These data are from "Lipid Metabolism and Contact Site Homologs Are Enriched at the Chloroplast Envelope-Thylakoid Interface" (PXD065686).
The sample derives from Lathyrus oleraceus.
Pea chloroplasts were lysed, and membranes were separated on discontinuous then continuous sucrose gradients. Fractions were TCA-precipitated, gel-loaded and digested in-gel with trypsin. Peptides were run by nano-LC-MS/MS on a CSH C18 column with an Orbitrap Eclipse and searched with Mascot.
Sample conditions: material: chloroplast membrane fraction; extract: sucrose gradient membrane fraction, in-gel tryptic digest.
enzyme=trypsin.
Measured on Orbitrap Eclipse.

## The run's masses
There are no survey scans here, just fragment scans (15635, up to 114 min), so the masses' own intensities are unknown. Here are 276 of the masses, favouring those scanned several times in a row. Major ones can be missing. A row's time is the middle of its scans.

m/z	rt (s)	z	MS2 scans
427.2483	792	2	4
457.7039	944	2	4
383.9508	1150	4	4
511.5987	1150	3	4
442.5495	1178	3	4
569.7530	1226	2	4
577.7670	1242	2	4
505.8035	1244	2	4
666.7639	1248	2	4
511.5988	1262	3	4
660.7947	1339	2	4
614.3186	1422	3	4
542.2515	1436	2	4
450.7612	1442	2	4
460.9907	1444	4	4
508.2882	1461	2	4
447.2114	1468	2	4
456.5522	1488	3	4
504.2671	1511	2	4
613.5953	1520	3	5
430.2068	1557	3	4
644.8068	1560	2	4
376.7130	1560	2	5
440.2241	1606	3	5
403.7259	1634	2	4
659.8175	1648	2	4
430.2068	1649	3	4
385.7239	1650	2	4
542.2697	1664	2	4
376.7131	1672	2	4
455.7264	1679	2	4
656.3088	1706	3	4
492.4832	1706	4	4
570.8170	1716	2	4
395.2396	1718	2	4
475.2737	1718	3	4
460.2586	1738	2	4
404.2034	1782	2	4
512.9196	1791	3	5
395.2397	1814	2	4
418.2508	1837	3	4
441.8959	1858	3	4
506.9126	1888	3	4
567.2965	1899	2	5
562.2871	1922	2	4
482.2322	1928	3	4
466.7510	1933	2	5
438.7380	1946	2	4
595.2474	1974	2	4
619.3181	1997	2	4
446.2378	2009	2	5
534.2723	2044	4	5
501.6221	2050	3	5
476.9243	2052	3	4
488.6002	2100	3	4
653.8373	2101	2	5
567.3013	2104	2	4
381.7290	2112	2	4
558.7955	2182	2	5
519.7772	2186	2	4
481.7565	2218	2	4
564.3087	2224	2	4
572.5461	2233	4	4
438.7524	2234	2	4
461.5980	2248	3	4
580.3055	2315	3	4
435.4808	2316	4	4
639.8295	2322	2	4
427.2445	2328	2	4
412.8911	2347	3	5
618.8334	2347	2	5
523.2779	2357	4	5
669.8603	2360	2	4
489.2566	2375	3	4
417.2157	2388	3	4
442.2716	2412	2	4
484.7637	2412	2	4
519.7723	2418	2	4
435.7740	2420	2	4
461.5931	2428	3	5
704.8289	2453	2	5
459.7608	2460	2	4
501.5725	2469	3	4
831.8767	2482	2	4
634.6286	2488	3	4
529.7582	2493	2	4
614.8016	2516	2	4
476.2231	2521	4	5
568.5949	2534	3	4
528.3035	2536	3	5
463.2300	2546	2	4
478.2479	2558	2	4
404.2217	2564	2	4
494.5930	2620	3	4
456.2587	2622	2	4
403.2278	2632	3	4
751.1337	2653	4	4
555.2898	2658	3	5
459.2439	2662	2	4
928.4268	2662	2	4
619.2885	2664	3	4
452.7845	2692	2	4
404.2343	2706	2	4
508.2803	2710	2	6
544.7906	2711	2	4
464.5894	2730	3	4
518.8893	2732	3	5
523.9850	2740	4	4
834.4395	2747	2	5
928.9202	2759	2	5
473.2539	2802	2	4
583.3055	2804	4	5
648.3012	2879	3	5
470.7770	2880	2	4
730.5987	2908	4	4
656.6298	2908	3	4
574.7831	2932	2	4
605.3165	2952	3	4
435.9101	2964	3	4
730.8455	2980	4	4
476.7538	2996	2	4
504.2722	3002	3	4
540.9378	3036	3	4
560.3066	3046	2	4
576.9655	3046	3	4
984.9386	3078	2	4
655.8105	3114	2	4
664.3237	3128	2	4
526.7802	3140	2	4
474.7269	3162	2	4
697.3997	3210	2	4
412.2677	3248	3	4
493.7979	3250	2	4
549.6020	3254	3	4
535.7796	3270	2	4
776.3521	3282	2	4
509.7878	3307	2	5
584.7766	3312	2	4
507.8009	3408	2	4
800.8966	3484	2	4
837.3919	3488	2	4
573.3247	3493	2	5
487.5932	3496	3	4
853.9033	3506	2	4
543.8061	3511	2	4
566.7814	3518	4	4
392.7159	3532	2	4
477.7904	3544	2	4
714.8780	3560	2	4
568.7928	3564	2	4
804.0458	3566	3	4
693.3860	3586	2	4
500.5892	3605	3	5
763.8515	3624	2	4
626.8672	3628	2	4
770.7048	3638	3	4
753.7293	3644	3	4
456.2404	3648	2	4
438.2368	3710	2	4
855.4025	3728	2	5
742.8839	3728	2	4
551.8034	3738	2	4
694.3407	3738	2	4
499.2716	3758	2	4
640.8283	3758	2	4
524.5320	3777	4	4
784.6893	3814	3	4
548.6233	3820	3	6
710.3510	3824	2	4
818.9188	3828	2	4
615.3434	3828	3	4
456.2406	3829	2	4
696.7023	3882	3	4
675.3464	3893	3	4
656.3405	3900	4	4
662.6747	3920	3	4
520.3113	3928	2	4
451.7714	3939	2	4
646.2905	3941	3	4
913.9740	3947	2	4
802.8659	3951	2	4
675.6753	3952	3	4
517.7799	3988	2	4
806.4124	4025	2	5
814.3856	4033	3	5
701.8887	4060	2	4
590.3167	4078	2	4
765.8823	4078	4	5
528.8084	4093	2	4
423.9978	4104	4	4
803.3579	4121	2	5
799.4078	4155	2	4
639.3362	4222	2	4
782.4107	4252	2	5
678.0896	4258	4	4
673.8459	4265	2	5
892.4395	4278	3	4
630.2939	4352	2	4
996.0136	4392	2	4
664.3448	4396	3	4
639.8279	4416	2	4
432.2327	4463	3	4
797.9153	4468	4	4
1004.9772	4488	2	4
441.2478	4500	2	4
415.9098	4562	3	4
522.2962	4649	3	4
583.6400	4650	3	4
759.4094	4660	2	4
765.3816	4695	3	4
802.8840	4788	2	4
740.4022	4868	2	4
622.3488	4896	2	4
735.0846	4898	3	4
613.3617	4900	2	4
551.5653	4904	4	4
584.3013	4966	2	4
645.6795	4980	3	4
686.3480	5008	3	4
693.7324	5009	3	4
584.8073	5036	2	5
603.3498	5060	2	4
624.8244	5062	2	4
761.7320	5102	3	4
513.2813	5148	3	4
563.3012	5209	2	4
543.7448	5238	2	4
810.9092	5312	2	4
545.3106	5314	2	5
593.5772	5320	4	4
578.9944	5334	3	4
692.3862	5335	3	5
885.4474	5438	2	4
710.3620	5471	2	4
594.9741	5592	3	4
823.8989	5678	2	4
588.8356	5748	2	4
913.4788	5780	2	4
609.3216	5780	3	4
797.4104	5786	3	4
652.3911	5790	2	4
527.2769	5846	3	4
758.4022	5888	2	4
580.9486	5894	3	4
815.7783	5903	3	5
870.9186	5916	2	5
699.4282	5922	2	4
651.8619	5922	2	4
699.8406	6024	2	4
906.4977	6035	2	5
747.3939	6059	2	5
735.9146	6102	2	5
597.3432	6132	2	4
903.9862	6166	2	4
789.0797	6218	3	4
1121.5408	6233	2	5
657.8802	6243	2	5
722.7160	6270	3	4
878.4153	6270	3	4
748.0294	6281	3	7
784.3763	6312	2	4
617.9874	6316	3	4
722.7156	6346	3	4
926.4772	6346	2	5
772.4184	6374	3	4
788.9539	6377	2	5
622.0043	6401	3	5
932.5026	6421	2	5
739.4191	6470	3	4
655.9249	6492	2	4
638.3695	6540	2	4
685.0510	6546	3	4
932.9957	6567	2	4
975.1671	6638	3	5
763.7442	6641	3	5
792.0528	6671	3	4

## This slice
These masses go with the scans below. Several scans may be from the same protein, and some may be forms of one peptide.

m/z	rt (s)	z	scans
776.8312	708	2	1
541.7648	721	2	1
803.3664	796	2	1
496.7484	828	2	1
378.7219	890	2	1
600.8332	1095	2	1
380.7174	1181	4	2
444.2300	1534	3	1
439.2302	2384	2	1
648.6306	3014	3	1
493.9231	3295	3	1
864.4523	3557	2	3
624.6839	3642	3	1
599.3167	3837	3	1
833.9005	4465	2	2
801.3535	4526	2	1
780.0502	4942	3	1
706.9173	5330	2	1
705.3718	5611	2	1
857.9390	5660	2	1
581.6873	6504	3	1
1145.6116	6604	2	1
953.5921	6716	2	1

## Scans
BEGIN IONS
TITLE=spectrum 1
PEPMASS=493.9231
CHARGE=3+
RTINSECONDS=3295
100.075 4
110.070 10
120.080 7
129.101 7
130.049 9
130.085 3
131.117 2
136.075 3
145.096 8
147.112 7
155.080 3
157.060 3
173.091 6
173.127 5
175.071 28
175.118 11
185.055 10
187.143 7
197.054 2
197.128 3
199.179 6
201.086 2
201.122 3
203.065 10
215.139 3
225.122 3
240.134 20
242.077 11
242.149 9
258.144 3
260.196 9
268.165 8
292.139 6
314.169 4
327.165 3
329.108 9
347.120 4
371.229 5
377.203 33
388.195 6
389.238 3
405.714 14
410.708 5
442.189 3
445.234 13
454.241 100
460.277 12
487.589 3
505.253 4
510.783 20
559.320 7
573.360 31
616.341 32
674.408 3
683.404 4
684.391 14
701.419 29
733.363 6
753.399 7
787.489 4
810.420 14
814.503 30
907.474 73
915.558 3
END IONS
Peaks accounted for: 175.118 y1, 559.320 y5, 616.341 y6, 753.399 y7, 377.203 y7^2, 810.420 y8, 405.714 y8^2, 907.474 y9, 454.241 y9^2, 510.783 y10^2, 203.065 b2, 347.120 b4, 445.234 y9-H2O^2, 185.055 b2-H2O, 242.077 b3-H2O, 329.108 b4-H2O, 442.189 b5-H2O, 175.071 a2, 155.080 internal-PG, 173.127 internal-SL-CO, 201.122 internal-SL, 240.134 internal-GSL-H2O, 258.144 internal-GSL, 268.165 internal-IPG, 292.139 internal-PGH, 371.229 internal-GSLI, 505.253 internal-PGHGGV, 110.070 Imm-H
Candidate sequences:
* DSGSLIPGHGGVLDR (0.99)
Source protein: phosphatidate cytidylyltransferase (KIW84_054312, A0A9D4WU11)
Another precursor seems to contribute: ATLQLAEIK/2 at m/z 493.80, with 147.112 y1, 173.091 b2, 260.196 y2, 389.238 y3, 460.277 y4, 573.360 y5, 701.419 y6, 814.503 y7

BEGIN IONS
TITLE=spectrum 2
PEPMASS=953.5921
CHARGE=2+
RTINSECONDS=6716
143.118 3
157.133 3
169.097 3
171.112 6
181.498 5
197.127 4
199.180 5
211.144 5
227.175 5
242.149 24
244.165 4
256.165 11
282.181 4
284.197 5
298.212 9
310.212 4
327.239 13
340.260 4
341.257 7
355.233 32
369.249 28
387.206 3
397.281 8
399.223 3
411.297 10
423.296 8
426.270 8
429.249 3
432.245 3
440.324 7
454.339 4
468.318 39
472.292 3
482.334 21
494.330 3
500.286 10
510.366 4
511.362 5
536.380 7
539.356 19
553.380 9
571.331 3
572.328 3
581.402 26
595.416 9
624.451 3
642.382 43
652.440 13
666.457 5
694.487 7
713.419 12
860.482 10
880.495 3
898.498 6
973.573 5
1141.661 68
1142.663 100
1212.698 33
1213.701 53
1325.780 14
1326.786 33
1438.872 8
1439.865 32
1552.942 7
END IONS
Peaks accounted for: 244.165 y2, 432.245 y4, 642.382 y6, 713.419 y7, 860.482 y8, 973.573 y9, 1141.661 y11, 571.331 y11^2, 1212.698 y12, 1325.780 y13, 1438.872 y14, 171.112 b2, 242.149 b3, 355.233 b4, 468.318 b5, 581.402 b6, 694.487 b7, 143.118 a2, 327.239 a4, 440.324 a5, 256.165 internal-AAL, 282.181 internal-IAP, 298.212 internal-ALI, 340.260 internal-LIL, 369.249 internal-AALI, 399.223 internal-PLTS, 411.297 internal-ALIL, 429.249 internal-PAIF, 500.286 internal-PAIFA
Candidate sequences:
* VAALILIAPAIFAPLTSPK (0.99)
Source protein: AB hydrolase-1 domain-containing protein (KIW84_052192, A0A9D4WPN5)

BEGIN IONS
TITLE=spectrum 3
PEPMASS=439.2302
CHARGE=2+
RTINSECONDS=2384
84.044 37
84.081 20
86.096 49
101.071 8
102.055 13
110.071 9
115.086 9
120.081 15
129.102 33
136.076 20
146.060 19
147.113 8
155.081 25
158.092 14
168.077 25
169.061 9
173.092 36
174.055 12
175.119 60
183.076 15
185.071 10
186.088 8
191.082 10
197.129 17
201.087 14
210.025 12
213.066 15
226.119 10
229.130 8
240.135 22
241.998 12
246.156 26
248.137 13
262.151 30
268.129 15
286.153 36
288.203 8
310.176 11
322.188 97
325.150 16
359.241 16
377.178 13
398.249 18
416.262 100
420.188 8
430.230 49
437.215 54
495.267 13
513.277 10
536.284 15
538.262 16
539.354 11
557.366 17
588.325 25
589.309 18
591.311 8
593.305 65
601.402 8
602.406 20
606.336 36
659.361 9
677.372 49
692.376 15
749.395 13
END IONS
Peaks accounted for: 175.119 y1, 322.188 y2, 437.215 y3, 536.284 y4, 593.305 y5, 692.376 y6, 749.395 y7, 186.088 b2, 420.188 y3-NH3, 168.077 b2-H2O, 169.061 b2-NH3, 268.129 b3-NH3, 325.150 b4-NH3, 538.262 b6-H2O, 101.071 a1, 158.092 a2, 430.230 parent-H2O^2, 84.044 Imm-Q-NH3, 120.081 Imm-F
Candidate sequences:
* QGVGVN(deam)FR (0.99)
Source protein: Photosystem I reaction center subunit II, chloroplastic (KIW84_046436, A0A9D4XR09)

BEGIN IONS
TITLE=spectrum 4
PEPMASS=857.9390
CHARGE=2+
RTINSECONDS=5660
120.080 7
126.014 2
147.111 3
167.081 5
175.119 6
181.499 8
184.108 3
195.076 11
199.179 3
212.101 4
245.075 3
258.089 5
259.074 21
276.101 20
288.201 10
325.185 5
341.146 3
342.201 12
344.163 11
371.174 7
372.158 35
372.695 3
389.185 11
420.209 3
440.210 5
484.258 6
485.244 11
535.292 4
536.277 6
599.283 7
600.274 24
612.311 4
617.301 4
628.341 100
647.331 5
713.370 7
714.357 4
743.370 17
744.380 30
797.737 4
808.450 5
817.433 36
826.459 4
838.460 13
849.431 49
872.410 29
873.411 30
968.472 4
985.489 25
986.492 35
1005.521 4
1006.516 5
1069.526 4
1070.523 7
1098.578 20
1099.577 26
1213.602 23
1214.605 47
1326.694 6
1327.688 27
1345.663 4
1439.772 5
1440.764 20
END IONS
Peaks accounted for: 175.119 y1, 288.201 y2, 628.341 y5, 743.370 y6, 872.410 y7, 985.489 y8, 1098.578 y9, 1213.602 y10, 1326.694 y11, 1439.772 y12, 276.101 b2, 389.185 b3, 617.301 b5, 968.472 y8-NH3, 212.101 b2-CH4SO, 258.089 b2-H2O, 259.074 b2-NH3, 325.185 b3-CH4SO, 371.174 b3-H2O, 372.158 b3-NH3, 484.258 b4-H2O, 485.244 b4-NH3, 599.283 b5-H2O, 600.274 b5-NH3, 1069.526 b9-H2O, 849.431 parent-NH3^2, 245.075 internal-ED, 341.146 internal-PNE, 342.201 internal-LLD, 873.411 y7+i, 1099.577 y9+i
Candidate sequences:
* QM(ox)LLDLLEDPNEIR (0.99)
Source protein: Magnesium transporter (KIW84_057140, A0A9D4X523)

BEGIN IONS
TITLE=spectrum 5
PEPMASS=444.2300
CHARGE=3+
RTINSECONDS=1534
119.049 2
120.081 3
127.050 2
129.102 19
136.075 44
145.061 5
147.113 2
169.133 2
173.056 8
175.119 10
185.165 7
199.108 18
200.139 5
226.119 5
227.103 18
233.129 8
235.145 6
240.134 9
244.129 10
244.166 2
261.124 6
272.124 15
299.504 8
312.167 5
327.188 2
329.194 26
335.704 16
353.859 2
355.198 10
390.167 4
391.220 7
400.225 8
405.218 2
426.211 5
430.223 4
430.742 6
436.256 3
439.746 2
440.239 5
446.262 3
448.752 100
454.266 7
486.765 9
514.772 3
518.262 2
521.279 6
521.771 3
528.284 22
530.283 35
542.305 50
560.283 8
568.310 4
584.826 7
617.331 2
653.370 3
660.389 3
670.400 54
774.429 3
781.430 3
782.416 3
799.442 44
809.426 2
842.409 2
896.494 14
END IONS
Peaks accounted for: 175.119 y1, 329.194 y3, 542.305 y5, 670.400 y6, 335.704 y6^2, 799.442 y7, 400.225 y7^2, 896.494 y8, 448.752 y8^2, 530.283 y9^2, 353.859 y9^3, 173.056 b2, 272.124 b3, 312.167 y3-NH3, 426.211 y4-NH3, 653.370 y6-NH3, 327.188 y6-NH3^2, 781.430 y7-H2O, 782.416 y7-NH3, 391.220 y7-H2O^2, 439.746 y8-H2O^2, 440.239 y8-NH3^2, 521.279 y9-H2O^2, 521.771 y9-NH3^2, 145.061 a2, 244.129 a3, 199.108 internal-PE-CO, 227.103 internal-PE, 233.129 internal-YP-CO, 261.124 internal-YP, 355.198 internal-PEK, 390.167 internal-YPE, 454.266 internal-PEKV, 518.262 internal-YPEK, 568.310 internal-PEKVN, 136.075 Imm-Y
Candidate sequences:
* DGVYPEKVNPGR (0.99)
Source protein: Photosystem I reaction center subunit II, chloroplastic (KIW84_046436, A0A9D4XR09)

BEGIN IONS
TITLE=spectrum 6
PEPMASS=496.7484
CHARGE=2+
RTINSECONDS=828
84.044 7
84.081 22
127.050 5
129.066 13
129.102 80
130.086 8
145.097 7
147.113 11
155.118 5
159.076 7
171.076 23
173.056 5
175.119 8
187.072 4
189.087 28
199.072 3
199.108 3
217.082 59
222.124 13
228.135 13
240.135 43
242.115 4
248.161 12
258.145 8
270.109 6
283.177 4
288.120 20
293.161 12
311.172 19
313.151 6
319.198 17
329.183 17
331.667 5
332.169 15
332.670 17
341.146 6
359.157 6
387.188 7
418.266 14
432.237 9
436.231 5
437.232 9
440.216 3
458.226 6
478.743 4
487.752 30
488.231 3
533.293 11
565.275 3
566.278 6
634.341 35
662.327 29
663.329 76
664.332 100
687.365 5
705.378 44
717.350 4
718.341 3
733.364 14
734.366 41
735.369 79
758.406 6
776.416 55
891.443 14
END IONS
Peaks accounted for: 147.113 y1, 248.161 y2, 319.198 y3, 418.266 y4, 533.293 y5, 634.341 y6, 705.378 y7, 776.416 y8, 891.443 y9, 217.082 b2, 288.120 b3, 359.157 b4, 129.102 y1-H2O, 130.086 y1-NH3, 258.145 y5-H2O^2, 687.365 y7-H2O, 758.406 y8-H2O, 199.072 b2-H2O, 270.109 b3-H2O, 341.146 b4-H2O, 189.087 a2, 488.231 parent-NH3^2, 387.188 internal-ATDV, 84.081 Imm-K-NH3
Candidate sequences:
* TDAATDVATK (0.99)
Source protein: Photosystem I reaction center subunit II, chloroplastic (KIW84_046436, A0A9D4XR09)
Another precursor seems to contribute: EKAPENFR/2 at m/z 495.75, with 175.119 y1, 329.183 b3, 436.231 y3, 565.275 y4, 662.327 y5, 733.364 y6

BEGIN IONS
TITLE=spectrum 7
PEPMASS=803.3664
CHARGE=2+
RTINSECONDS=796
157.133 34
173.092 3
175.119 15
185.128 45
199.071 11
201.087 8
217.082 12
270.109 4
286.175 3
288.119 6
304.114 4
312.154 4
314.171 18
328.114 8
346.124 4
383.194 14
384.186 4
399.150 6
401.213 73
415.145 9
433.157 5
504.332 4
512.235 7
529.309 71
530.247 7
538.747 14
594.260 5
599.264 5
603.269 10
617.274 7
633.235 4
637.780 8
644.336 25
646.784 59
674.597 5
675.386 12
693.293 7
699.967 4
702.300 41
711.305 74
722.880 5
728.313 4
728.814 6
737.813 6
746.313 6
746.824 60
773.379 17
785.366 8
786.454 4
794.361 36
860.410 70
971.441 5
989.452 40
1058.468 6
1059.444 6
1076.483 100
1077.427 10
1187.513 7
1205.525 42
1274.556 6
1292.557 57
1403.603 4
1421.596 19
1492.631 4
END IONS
Peaks accounted for: 175.119 y1, 401.213 y3, 529.309 y4, 644.336 y5, 773.379 y6, 860.410 y7, 989.452 y8, 1076.483 y9, 538.747 y9^2, 1292.557 y11, 646.784 y11^2, 1421.596 y12, 711.305 y12^2, 1492.631 y13, 746.824 y13^2, 185.128 b2, 314.171 b3, 530.247 b5, 617.274 b6, 746.313 b7, 1077.427 b10, 1205.525 b11, 384.186 y3-NH3, 971.441 y8-H2O, 1058.468 y9-H2O, 1274.556 y11-H2O, 637.780 y11-H2O^2, 1403.603 y12-H2O, 702.300 y12-H2O^2, 737.813 y13-H2O^2, 383.194 b4-H2O, 512.235 b5-H2O, 599.264 b6-H2O, 728.313 b7-H2O, 1187.513 b11-H2O, 594.260 b11-H2O^2, 157.133 a2, 286.175 a3, 794.361 parent-H2O^2, 173.092 internal-AE-CO, 199.071 internal-ES-H2O, 201.087 internal-AE, 217.082 internal-ES, 270.109 internal-AES-H2O, 288.119 internal-AES, 304.114 internal-SES, 328.114 internal-ESE-H2O, 346.124 internal-ESE, 433.157 internal-ESES
Candidate sequences:
* LAESESESEDKPER (0.99)
Source protein: Saccharopine dehydrogenase NADP binding domain-containing protein (KIW84_074118, A0A9D4VRV3)

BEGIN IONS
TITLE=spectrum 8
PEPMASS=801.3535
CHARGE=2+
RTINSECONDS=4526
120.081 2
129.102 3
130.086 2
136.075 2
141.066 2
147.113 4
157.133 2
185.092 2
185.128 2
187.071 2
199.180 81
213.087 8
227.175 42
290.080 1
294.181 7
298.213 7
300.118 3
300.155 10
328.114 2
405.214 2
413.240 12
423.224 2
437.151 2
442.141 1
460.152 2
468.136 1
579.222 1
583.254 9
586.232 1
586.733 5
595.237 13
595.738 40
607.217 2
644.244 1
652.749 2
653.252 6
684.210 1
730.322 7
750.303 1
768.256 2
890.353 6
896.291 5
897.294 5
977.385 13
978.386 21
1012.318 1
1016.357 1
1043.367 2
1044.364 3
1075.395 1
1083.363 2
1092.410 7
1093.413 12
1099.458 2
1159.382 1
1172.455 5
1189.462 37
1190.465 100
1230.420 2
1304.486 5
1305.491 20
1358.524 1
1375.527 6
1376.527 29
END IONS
Peaks accounted for: 147.113 y1, 294.181 y2, 423.224 y3, 583.254 y4, 730.322 y5, 890.353 y6, 977.385 y7, 1092.410 y8, 1189.462 y9, 595.237 y9^2, 1304.486 y10, 652.749 y10^2, 1375.527 y11, 227.175 b2, 298.213 b3, 413.240 b4, 129.102 y1-H2O, 130.086 y1-NH3, 405.214 y3-H2O, 1075.395 y8-NH3, 586.232 y9-H2O^2, 199.180 a2, 157.133 internal-LA-CO, 185.092 internal-DP-CO, 185.128 internal-LA, 187.071 internal-AD, 213.087 internal-DP, 290.080 internal-C(cam)E, 300.118 internal-PDS, 300.155 internal-LAD, 328.114 internal-DPD, 437.151 internal-FC(cam)E, 460.152 internal-PDSC(cam), 468.136 internal-C(cam)FC(cam), 607.217 internal-PDSC(cam)F, 120.081 Imm-F
Candidate sequences:
* LLADPDSC(cam)FC(cam)EFK (0.99)
Source protein: AB hydrolase-1 domain-containing protein (KIW84_052192, A0A9D4WPN5)

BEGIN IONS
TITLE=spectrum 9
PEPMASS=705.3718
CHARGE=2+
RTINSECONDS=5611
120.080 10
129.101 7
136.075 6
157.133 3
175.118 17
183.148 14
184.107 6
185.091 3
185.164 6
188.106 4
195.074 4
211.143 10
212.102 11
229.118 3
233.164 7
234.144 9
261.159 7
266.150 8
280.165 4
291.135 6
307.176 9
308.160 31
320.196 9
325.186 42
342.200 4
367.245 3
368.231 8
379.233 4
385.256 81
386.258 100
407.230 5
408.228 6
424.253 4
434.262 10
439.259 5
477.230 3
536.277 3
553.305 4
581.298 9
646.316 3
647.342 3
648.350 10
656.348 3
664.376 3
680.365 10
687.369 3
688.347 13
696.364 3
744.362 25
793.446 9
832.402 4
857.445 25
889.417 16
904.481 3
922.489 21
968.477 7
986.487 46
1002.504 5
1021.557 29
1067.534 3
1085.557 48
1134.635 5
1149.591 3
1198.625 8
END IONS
Peaks accounted for: 234.144 y2, 434.262 y4, 581.298 y5, 744.362 y6, 857.445 y7, 986.487 y8, 1085.557 y9, 1198.625 y10, 648.350 y11^2, 212.102 b2, 325.186 b3, 424.253 b4, 553.305 b5, 129.101 y1-H2O, 680.365 y6-CH4SO, 793.446 y7-CH4SO, 922.489 y8-CH4SO, 968.477 y8-H2O, 1021.557 y9-CH4SO, 1067.534 y9-H2O, 1134.635 y10-CH4SO, 195.074 b2-NH3, 307.176 b3-H2O, 308.160 b3-NH3, 407.230 b4-NH3, 536.277 b5-NH3, 184.107 a2, 696.364 parent-H2O^2, 183.148 internal-PI-CO, 211.143 internal-PI, 229.118 internal-VE, 342.200 internal-IVE, 136.075 Imm-Y
Candidate sequences:
* NPIVELYM(ox)SLSK (0.99)
Source protein: AB hydrolase-1 domain-containing protein (KIW84_052192, A0A9D4WPN5)

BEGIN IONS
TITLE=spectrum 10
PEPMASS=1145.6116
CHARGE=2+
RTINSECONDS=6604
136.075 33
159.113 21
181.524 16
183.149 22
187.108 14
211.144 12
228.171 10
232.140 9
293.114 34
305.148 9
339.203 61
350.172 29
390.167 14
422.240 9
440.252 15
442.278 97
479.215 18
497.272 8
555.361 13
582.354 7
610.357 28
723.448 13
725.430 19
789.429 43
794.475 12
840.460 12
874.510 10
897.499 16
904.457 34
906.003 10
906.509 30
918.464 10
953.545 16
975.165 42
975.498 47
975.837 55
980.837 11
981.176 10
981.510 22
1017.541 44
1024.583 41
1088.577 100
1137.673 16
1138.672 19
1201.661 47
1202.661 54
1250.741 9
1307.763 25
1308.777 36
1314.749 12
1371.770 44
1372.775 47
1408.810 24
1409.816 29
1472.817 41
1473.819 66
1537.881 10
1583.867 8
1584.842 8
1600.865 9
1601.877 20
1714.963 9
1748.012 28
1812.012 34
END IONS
Peaks accounted for: nothing assigned
Candidate sequences: unidentified
Some peaks fit a peptide that may have been co-isolated: SVYEPLQTGLIAIDSM(ox)IPIGR/2 at m/z 1145.11, with 187.108 b2, 232.140 y2, 350.172 b3, 442.278 y4, 479.215 b4, 555.361 y5, 789.429 y7, 904.457 y8, 1017.541 y9, 1088.577 y10, 1201.661 y11, 1314.749 y12, 1371.770 y13, 1472.817 y14, 1600.865 y15

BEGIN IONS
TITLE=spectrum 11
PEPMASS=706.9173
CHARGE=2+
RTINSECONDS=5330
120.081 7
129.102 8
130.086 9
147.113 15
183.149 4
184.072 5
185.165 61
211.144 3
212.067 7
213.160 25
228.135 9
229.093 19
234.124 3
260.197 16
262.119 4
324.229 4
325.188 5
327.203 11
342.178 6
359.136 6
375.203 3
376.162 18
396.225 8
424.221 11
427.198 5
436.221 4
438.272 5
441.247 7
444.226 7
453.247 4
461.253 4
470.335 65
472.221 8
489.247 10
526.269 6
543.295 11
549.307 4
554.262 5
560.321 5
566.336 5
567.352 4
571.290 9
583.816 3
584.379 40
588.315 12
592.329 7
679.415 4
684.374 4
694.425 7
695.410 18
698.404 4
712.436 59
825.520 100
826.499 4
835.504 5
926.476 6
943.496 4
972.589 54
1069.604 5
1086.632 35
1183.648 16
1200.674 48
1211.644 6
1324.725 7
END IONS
Peaks accounted for: 147.113 y1, 260.197 y2, 470.335 y4, 584.379 y5, 712.436 y6, 825.520 y7, 972.589 y8, 1086.632 y9, 1200.674 y10, 213.160 b2, 327.203 b3, 441.247 b4, 588.315 b5, 943.496 b8, 129.102 y1-H2O, 130.086 y1-NH3, 567.352 y5-NH3, 695.410 y6-NH3, 1069.604 y9-NH3, 1183.648 y10-NH3, 592.329 y10-NH3^2, 424.221 b4-NH3, 571.290 b5-NH3, 684.374 b6-NH3, 926.476 b8-NH3, 185.165 a2, 560.321 a5, 698.404 parent-NH3^2, 183.149 internal-PL-CO, 211.144 internal-PL, 228.135 internal-LN, 229.093 internal-NN, 234.124 internal-NF-CO, 262.119 internal-NF, 324.229 internal-PLL, 325.188 internal-NPL, 342.178 internal-LNN, 375.203 internal-NFL, 376.162 internal-NNF, 438.272 internal-NPLL, 453.247 internal-LQNP, 489.247 internal-LNNF, 120.081 Imm-F
Candidate sequences:
* VLNNFLQNPLLK (0.99)
Source protein: Uncharacterized protein (KIW84_025146, A0A9D4YID1)

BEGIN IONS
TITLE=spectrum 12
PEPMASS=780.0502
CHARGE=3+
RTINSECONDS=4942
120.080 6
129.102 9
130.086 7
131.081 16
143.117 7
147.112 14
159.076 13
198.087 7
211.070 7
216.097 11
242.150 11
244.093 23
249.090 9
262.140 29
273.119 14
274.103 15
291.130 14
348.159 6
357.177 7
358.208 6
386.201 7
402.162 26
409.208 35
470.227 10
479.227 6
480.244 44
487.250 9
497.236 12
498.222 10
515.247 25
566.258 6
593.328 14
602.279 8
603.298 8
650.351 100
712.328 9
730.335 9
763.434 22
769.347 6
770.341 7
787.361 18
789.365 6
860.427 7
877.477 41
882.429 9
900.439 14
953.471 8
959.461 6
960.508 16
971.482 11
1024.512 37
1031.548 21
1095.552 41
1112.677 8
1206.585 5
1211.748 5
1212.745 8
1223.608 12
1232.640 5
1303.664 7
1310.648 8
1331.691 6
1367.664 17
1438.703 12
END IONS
Peaks accounted for: 147.112 y1, 262.140 y2, 409.208 y3, 480.244 y4, 593.328 y5, 650.351 y6, 763.434 y7, 877.477 y8, 1024.512 y9, 1095.552 y10, 1223.608 y11, 1310.648 y12, 1367.664 y13, 1438.703 y14, 159.076 b2, 274.103 b3, 402.162 b4, 515.247 b5, 602.279 b6, 730.335 b7, 787.361 b8, 900.439 b9, 971.482 b10, 129.102 y1-H2O, 130.086 y1-NH3, 960.508 y9-CH4SO, 1031.548 y10-CH4SO, 1206.585 y11-NH3, 603.298 y11-H2O^2, 1303.664 y13-CH4SO, 860.427 y17-NH3^2, 497.236 b5-H2O, 498.222 b5-NH3, 712.328 b7-H2O, 769.347 b8-H2O, 770.341 b8-NH3, 882.429 b9-H2O, 953.471 b10-H2O, 131.081 a2, 487.250 a5, 198.087 internal-SQ-H2O, 216.097 internal-SQ, 242.150 internal-QL, 244.093 internal-DQ, 273.119 internal-SQG, 357.177 internal-DQL, 386.201 internal-LSQG, 120.080 Imm-F
Candidate sequences:
* SADQLSQGLAGSQAM(ox)NIGLAFDK (0.99)
Source protein: Uncharacterized protein (KIW84_025146, A0A9D4YID1)

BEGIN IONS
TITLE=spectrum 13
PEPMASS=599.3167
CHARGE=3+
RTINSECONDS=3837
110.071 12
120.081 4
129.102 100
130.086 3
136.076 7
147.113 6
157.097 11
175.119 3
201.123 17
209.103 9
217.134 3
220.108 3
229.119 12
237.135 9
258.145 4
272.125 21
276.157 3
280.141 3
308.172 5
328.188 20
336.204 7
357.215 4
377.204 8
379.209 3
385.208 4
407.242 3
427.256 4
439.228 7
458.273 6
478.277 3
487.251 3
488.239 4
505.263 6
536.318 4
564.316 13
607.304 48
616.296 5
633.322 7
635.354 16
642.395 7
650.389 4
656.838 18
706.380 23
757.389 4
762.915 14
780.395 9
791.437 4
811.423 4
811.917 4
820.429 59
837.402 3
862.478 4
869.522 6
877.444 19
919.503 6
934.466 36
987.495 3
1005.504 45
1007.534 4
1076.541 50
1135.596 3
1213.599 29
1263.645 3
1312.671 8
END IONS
Peaks accounted for: 147.113 y1, 276.157 y2, 377.204 y3, 505.263 y4, 633.322 y5, 780.395 y6, 877.444 y7, 439.228 y7^2, 934.466 y8, 1005.504 y9, 1076.541 y10, 1213.599 y11, 607.304 y11^2, 1312.671 y12, 656.838 y12^2, 762.915 y14^2, 820.429 y15^2, 157.097 b2, 272.125 b3, 385.208 b4, 791.437 b8, 862.478 b9, 919.503 b10, 130.086 y1-NH3, 258.145 y2-H2O, 487.251 y4-H2O, 488.239 y4-NH3, 616.296 y5-NH3, 987.495 y9-H2O, 811.423 y15-H2O^2, 811.917 y15-NH3^2, 129.102 a2, 357.215 a4, 201.123 internal-DL-CO, 209.103 internal-HA, 229.119 internal-DL, 237.135 internal-VH, 280.141 internal-HAA, 308.172 internal-VHA, 328.188 internal-VDL, 336.204 internal-VVH, 379.209 internal-VHAA, 407.242 internal-VVHA, 427.256 internal-VDLV, 110.071 Imm-H, 120.081 Imm-F
Candidate sequences:
* GVDLVVHAAGPFQQTEK (0.99)
Source protein: Saccharopine dehydrogenase NADP binding domain-containing protein (KIW84_074118, A0A9D4VRV3)

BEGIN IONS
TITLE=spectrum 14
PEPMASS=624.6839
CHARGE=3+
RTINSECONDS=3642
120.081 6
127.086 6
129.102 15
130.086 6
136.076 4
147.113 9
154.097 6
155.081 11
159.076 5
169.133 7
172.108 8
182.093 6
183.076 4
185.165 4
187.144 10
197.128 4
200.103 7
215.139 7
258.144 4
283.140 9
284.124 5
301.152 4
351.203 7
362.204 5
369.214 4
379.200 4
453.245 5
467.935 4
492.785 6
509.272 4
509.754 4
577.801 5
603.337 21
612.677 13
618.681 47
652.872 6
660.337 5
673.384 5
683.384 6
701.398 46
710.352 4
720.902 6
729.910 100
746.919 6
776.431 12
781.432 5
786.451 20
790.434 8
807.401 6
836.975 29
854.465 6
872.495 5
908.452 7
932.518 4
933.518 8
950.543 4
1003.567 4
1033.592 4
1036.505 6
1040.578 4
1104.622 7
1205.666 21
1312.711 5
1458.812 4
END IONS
Peaks accounted for: 147.113 y1, 362.204 y3, 509.272 y4, 776.431 y7, 1003.567 y9, 1104.622 y10, 1205.666 y11, 603.337 y11^2, 652.872 y12^2, 701.398 y13^2, 1458.812 y14, 729.910 y14^2, 786.451 y15^2, 836.975 y16^2, 872.495 y17^2, 200.103 b2, 301.152 b3, 129.102 y1-H2O, 130.086 y1-NH3, 258.144 y2-NH3, 720.902 y14-H2O^2, 182.093 b2-H2O, 183.076 b2-NH3, 283.140 b3-H2O, 284.124 b3-NH3, 453.245 b5-H2O, 673.384 b14-H2O^2, 746.919 b15-H2O^2, 790.434 b16-H2O^2, 854.465 b17-H2O^2, 172.108 a2, 618.681 parent-H2O^3, 127.086 internal-GP-CO, 155.081 internal-GP, 169.133 internal-PV-CO, 187.144 internal-TL-CO, 197.128 internal-PV, 215.139 internal-TL, 369.214 internal-TLGP, 120.081 Imm-F
Candidate sequences:
* QATLGPVTTARPGIFSQK (0.99)
Source protein: ACB domain-containing protein (KIW84_024132, A0A9D4YET4)

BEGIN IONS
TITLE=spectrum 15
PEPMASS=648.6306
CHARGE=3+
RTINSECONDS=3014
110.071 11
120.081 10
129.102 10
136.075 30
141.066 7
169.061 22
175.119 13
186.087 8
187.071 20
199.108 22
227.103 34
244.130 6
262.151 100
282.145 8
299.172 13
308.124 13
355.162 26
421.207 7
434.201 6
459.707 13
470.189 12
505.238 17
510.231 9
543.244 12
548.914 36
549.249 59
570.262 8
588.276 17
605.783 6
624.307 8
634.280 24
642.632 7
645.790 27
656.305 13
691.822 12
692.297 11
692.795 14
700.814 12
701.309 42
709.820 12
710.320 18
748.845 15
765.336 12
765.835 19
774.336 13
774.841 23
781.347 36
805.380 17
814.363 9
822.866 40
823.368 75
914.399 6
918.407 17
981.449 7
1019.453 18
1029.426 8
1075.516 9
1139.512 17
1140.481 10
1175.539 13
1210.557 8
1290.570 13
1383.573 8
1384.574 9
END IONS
Peaks accounted for: nothing assigned
Candidate sequences: not identified

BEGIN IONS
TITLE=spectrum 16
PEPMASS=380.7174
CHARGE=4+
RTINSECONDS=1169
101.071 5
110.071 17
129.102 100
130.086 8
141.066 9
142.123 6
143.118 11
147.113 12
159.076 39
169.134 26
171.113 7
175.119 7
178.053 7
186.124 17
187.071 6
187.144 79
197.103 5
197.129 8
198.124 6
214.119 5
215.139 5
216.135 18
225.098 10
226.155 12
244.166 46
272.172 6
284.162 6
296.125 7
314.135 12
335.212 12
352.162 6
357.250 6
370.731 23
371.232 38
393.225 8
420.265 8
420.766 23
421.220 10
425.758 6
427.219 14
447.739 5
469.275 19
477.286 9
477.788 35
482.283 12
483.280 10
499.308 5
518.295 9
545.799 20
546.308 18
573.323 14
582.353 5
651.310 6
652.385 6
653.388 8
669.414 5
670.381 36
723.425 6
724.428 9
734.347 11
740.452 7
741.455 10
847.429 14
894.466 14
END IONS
Peaks accounted for: 147.113 y1, 244.166 y2, 357.250 y3, 573.323 y5, 670.381 y6, 894.466 y8, 447.739 y8^2, 545.799 y10^2, 215.139 b2, 284.162 b8^3, 129.102 y1-H2O, 130.086 y1-NH3, 226.155 y2-H2O, 197.129 b2-H2O, 187.144 a2, 296.125 internal-PSE-H2O, 314.135 internal-PSE, 421.220 internal-PVSH, 427.219 internal-PSEL, 110.071 Imm-H
Candidate sequences:
* TISKPVSHPSELPK (0.99)
Source protein: a variant or close relative of Glutamine synthetase leaf isozyme, chloroplastic (GS2, P08281)

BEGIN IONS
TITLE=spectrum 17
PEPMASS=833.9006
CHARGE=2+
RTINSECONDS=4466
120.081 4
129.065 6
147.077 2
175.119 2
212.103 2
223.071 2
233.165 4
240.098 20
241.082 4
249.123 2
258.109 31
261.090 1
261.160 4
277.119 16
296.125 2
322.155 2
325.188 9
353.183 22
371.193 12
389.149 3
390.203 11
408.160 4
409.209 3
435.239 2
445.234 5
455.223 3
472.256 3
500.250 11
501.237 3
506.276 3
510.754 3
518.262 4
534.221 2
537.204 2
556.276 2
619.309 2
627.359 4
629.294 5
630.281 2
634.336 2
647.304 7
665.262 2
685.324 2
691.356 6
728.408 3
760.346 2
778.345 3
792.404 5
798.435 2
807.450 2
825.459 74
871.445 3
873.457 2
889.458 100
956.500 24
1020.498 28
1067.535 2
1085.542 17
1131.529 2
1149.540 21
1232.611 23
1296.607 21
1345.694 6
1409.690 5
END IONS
Peaks accounted for: 175.119 y1, 322.155 y2, 435.239 y3, 506.276 y4, 634.336 y6, 691.356 y7, 792.404 y8, 889.458 y9, 445.234 y9^2, 1020.498 y10, 510.754 y10^2, 1149.540 y11, 1296.607 y12, 1409.690 y13, 258.109 b2, 371.193 b3, 518.262 b4, 647.304 b5, 778.345 b6, 627.359 y7-CH4SO, 728.408 y8-CH4SO, 825.459 y9-CH4SO, 871.445 y9-H2O, 956.500 y10-CH4SO, 1085.542 y11-CH4SO, 1131.529 y11-H2O, 1232.611 y12-CH4SO, 1345.694 y13-CH4SO, 240.098 b2-H2O, 241.082 b2-NH3, 353.183 b3-H2O, 500.250 b4-H2O, 501.237 b4-NH3, 629.294 b5-H2O, 630.281 b5-NH3, 619.309 a5, 129.065 internal-GA, 233.165 internal-IF-CO, 249.123 internal-FE-CO, 261.090 internal-EM, 261.160 internal-IF, 277.119 internal-FE, 390.203 internal-IFE, 408.160 internal-FEM, 455.223 internal-PTGGAA, 120.081 Imm-F
Candidate sequences:
* EQIFEMPTGGAAIM(ox)R (0.99)
Source protein: Photosystem I reaction center subunit II, chloroplastic (KIW84_046436, A0A9D4XR09)

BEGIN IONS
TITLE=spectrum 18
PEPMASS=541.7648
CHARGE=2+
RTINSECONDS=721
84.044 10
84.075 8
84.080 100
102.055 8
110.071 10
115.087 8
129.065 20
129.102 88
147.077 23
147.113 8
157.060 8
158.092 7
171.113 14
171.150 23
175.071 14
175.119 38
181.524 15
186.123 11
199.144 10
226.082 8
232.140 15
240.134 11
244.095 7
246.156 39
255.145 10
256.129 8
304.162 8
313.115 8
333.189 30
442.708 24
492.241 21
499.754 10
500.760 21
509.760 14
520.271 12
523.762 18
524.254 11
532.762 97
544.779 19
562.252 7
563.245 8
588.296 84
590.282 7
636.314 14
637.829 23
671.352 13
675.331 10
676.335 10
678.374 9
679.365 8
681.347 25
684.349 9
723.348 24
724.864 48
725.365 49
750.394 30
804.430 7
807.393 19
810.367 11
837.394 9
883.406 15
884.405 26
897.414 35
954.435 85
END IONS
Peaks accounted for: 175.119 y1, 246.156 y2, 636.314 y5, 723.348 y6, 810.367 y7, 897.414 y8, 954.435 y9, 186.123 b2, 158.092 y1-NH3, 255.145 b3-H2O, 256.129 b3-NH3, 532.762 parent-H2O^2, 84.044 Imm-E-H2O, 84.080 Imm-K-NH3, 102.055 Imm-E
Candidate sequences:
* KGSSSFNEAR (0.99)
Source protein: Ketol-acid reductoisomerase, chloroplastic (PGAAIR, O82043)

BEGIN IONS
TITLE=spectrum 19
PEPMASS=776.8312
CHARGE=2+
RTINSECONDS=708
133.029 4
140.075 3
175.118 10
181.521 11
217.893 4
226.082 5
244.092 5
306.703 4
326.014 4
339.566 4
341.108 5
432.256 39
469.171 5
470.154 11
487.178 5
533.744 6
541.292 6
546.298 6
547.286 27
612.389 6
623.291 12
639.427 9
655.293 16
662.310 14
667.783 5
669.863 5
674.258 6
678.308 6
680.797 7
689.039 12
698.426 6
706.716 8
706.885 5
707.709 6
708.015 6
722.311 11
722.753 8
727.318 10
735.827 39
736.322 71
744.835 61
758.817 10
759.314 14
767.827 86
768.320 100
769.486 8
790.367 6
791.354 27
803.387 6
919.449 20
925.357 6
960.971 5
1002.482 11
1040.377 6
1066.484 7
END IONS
Peaks accounted for: 175.118 y1, 432.256 y4, 547.286 y5, 662.310 y6, 791.354 y7, 919.449 y8, 1066.484 y9, 533.744 y9^2, 655.293 y11^2, 244.092 b2, 487.178 b4, 1002.482 y9-CH4SO, 623.291 y11-CH4SO^2, 226.082 b2-H2O, 341.108 b3-NH3, 469.171 b4-H2O, 470.154 b4-NH3, 744.835 parent-CH4SO^2, 767.827 parent-H2O^2, 768.320 parent-NH3^2
Candidate sequences:
* QDNEM(ox)KEDN(deam)GSIR (0.99)
Source protein: AB hydrolase-1 domain-containing protein (KIW84_052192, A0A9D4WPN5)

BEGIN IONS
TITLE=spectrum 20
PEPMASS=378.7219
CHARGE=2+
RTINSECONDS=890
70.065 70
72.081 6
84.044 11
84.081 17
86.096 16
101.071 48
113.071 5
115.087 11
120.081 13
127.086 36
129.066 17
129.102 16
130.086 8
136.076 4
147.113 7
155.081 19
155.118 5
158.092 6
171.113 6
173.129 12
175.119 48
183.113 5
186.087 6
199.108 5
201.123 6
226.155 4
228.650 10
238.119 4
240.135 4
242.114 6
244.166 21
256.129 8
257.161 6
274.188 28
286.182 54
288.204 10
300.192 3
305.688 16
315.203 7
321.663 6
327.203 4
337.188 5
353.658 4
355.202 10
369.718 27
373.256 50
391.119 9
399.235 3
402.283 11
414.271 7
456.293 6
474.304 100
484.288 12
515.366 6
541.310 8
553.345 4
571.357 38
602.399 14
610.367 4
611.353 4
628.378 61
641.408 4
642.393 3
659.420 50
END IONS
Peaks accounted for: 175.119 y1, 274.188 y2, 373.256 y3, 474.304 y4, 571.357 y5, 286.182 y5^2, 628.378 y6, 129.066 b2, 186.087 b3, 257.161 y2-NH3, 456.293 y4-H2O, 228.650 y4-H2O^2, 553.345 y5-H2O, 610.367 y6-H2O, 611.353 y6-NH3, 305.688 y6-H2O^2, 101.071 a2, 158.092 a3, 369.718 parent-H2O^2, 127.086 internal-GP-CO, 155.081 internal-GP, 171.113 internal-PT-CO, 173.129 internal-TV-CO, 183.113 internal-TV-H2O, 199.108 internal-PT, 201.123 internal-TV, 238.119 internal-GPT-H2O, 256.129 internal-GPT, 300.192 internal-TVV, 70.065 Imm-P, 72.081 Imm-V
Candidate sequences:
* GAGPTVVR (0.99)
Source protein: Uncharacterized protein (KIW84_071829, A0A9D4ZU85)

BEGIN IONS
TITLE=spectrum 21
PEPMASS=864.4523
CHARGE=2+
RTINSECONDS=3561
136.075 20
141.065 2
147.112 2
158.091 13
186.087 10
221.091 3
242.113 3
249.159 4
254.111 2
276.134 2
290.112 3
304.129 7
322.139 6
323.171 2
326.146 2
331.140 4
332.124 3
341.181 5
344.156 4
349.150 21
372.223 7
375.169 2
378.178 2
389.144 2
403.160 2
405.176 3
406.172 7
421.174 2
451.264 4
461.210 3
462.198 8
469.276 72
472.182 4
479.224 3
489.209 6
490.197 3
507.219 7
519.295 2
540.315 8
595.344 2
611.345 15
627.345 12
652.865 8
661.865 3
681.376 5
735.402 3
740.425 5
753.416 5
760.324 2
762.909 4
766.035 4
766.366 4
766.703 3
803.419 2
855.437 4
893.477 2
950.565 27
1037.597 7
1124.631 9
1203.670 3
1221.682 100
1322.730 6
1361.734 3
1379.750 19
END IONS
Peaks accounted for: 147.112 y1, 372.223 y3, 469.276 y4, 540.315 y5, 627.345 y6, 740.425 y7, 950.565 y9, 1037.597 y10, 1124.631 y11, 1221.682 y12, 611.345 y12^2, 1322.730 y13, 661.865 y13^2, 1379.750 y14, 186.087 b2, 349.150 b3, 406.172 b4, 507.219 b5, 451.264 y4-H2O, 1203.670 y12-H2O, 652.865 y13-H2O^2, 1361.734 y14-H2O, 681.376 y14-H2O^2, 762.909 y15-H2O^2, 331.140 b3-H2O, 332.124 b3-NH3, 389.144 b4-NH3, 489.209 b5-H2O, 490.197 b5-NH3, 760.324 b8-H2O, 158.091 a2, 378.178 a4, 479.224 a5, 221.091 internal-YG, 304.129 internal-YGT-H2O, 322.139 internal-YGT, 323.171 internal-PPQ, 595.344 internal-PSSPLL, 136.075 Imm-Y
Candidate sequences:
* NAYGTPSSPLLSAPPQK (0.99)
Source protein: Thylakoid lumenal protein TL20.3, chloroplastic (KIW84_025236, A0A9D4YLC0)

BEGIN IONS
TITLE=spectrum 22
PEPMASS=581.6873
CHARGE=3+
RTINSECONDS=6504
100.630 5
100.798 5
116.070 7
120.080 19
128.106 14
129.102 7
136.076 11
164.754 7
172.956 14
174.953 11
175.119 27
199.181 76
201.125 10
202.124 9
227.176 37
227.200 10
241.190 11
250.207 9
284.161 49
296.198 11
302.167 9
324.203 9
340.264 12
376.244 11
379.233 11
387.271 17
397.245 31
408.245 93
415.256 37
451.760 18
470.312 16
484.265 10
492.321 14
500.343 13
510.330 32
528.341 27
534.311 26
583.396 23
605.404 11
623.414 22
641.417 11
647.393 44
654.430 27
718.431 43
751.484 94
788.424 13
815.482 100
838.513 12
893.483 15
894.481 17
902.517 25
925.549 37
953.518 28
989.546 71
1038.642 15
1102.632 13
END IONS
Peaks accounted for: 175.119 y1, 387.271 y3, 534.311 y4, 647.393 y5, 324.203 y5^2, 718.431 y6, 815.482 y7, 408.245 y7^2, 902.517 y8, 451.760 y8^2, 989.546 y9, 1102.632 y10, 227.176 b2, 415.256 b4, 528.341 b5, 470.312 y4-CH4SO, 583.396 y5-CH4SO, 654.430 y6-CH4SO, 751.484 y7-CH4SO, 376.244 y7-CH4SO^2, 838.513 y8-CH4SO, 925.549 y9-CH4SO, 296.198 b3-H2O, 397.245 b4-H2O, 510.330 b5-H2O, 623.414 b6-H2O, 199.181 a2, 500.343 a5, 201.125 internal-LS
Candidate sequences:
* LLSTILLSSPAIM(ox)LVR (0.99)
Source protein: AB hydrolase-1 domain-containing protein (KIW84_052192, A0A9D4WPN5)

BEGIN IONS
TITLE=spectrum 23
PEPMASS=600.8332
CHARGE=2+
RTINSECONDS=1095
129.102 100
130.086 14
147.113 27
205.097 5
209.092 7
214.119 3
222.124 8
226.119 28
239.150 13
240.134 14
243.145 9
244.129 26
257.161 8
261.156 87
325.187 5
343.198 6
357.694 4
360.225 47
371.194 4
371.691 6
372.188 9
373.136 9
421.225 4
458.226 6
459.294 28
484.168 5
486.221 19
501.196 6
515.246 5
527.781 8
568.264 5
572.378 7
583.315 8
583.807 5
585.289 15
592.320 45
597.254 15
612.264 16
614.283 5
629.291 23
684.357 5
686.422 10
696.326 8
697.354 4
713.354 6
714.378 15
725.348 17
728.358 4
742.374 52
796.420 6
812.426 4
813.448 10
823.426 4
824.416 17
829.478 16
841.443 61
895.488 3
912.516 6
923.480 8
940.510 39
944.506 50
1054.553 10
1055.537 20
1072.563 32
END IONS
Peaks accounted for: 147.113 y1, 261.156 y2, 829.478 y7, 1072.563 y9, 372.188 b3, 940.510 b8, 1054.553 b9, 527.781 b9^2, 129.102 y1-H2O, 130.086 y1-NH3, 243.145 y2-H2O, 244.129 y2-NH3, 1055.537 y9-NH3, 240.134 b2-H2O, 923.480 b8-NH3, 912.516 a8, 592.320 parent-NH3^2
Candidate sequences:
* KENIDININK (0.85)
Source protein: SHSP domain-containing protein (KIW84_065183, A0A9D5A9S8)

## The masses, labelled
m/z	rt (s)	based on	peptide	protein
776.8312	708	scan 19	QDNEM(ox)KEDN(deam)GSIR	AB hydrolase-1 domain-containing protein (A0A9D4WPN5)
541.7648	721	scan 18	KGSSSFNEAR	PGAAIR
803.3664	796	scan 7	LAESESESEDKPER	Saccharopine dehydrogenase NADP binding domain-containing protein (A0A9D4VRV3)
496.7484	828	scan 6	TDAATDVATK	Photosystem I reaction center subunit II, chloroplastic (A0A9D4XR09)
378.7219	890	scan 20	GAGPTVVR	Uncharacterized protein (A0A9D4ZU85)
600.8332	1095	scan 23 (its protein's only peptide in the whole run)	KENIDININK	SHSP domain-containing protein (A0A9D5A9S8) (rests on one peptide)
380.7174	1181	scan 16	TISKPVSHPSELPK	a variant or close relative of GS2
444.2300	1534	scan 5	DGVYPEKVNPGR	Photosystem I reaction center subunit II, chloroplastic (A0A9D4XR09)
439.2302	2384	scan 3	QGVGVN(deam)FR	Photosystem I reaction center subunit II, chloroplastic (A0A9D4XR09)
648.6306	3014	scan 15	no label	-
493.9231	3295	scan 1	DSGSLIPGHGGVLDR	phosphatidate cytidylyltransferase (A0A9D4WU11)
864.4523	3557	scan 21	NAYGTPSSPLLSAPPQK	Thylakoid lumenal protein TL20.3, chloroplastic (A0A9D4YLC0)
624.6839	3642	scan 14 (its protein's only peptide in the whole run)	QATLGPVTTARPGIFSQK	ACB domain-containing protein (A0A9D4YET4) (rests on one peptide)
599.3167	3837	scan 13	GVDLVVHAAGPFQQTEK	Saccharopine dehydrogenase NADP binding domain-containing protein (A0A9D4VRV3)
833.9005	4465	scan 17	EQIFEMPTGGAAIM(ox)R	Photosystem I reaction center subunit II, chloroplastic (A0A9D4XR09)
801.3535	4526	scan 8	LLADPDSC(cam)FC(cam)EFK	AB hydrolase-1 domain-containing protein (A0A9D4WPN5)
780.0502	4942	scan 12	SADQLSQGLAGSQAM(ox)NIGLAFDK	Uncharacterized protein (A0A9D4YID1)
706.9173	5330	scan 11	VLNNFLQNPLLK	Uncharacterized protein (A0A9D4YID1)
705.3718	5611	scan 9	NPIVELYM(ox)SLSK	AB hydrolase-1 domain-containing protein (A0A9D4WPN5)
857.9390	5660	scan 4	QM(ox)LLDLLEDPNEIR	Magnesium transporter (A0A9D4X523)
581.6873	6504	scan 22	LLSTILLSSPAIM(ox)LVR	AB hydrolase-1 domain-containing protein (A0A9D4WPN5)
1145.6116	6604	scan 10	no label	-
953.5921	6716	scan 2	VAALILIAPAIFAPLTSPK	AB hydrolase-1 domain-containing protein (A0A9D4WPN5)

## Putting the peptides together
- Scans 2, 8, 9, 19 and 22: 5 peptides of AB hydrolase-1 domain-containing protein (KIW84_052192, A0A9D4WPN5). These scans cover residues 87-99, 226-244, 253-265, 267-278 and 305-320 of its 462 residues.
- Scans 3, 5, 6 and 17: 4 peptides of Photosystem I reaction center subunit II, chloroplastic (KIW84_046436, A0A9D4XR09). These scans cover residues 50-59, 105-119 and 166-185 of its 220 residues.
- Scans 7 and 13: 2 peptides of Saccharopine dehydrogenase NADP binding domain-containing protein (KIW84_074118, A0A9D4VRV3). These scans cover residues 100-116 and 178-191 of its 455 residues.
- Scans 11 and 12: 2 peptides of Uncharacterized protein (KIW84_025146, A0A9D4YID1). These scans cover residues 163-185 and 204-215 of its 297 residues.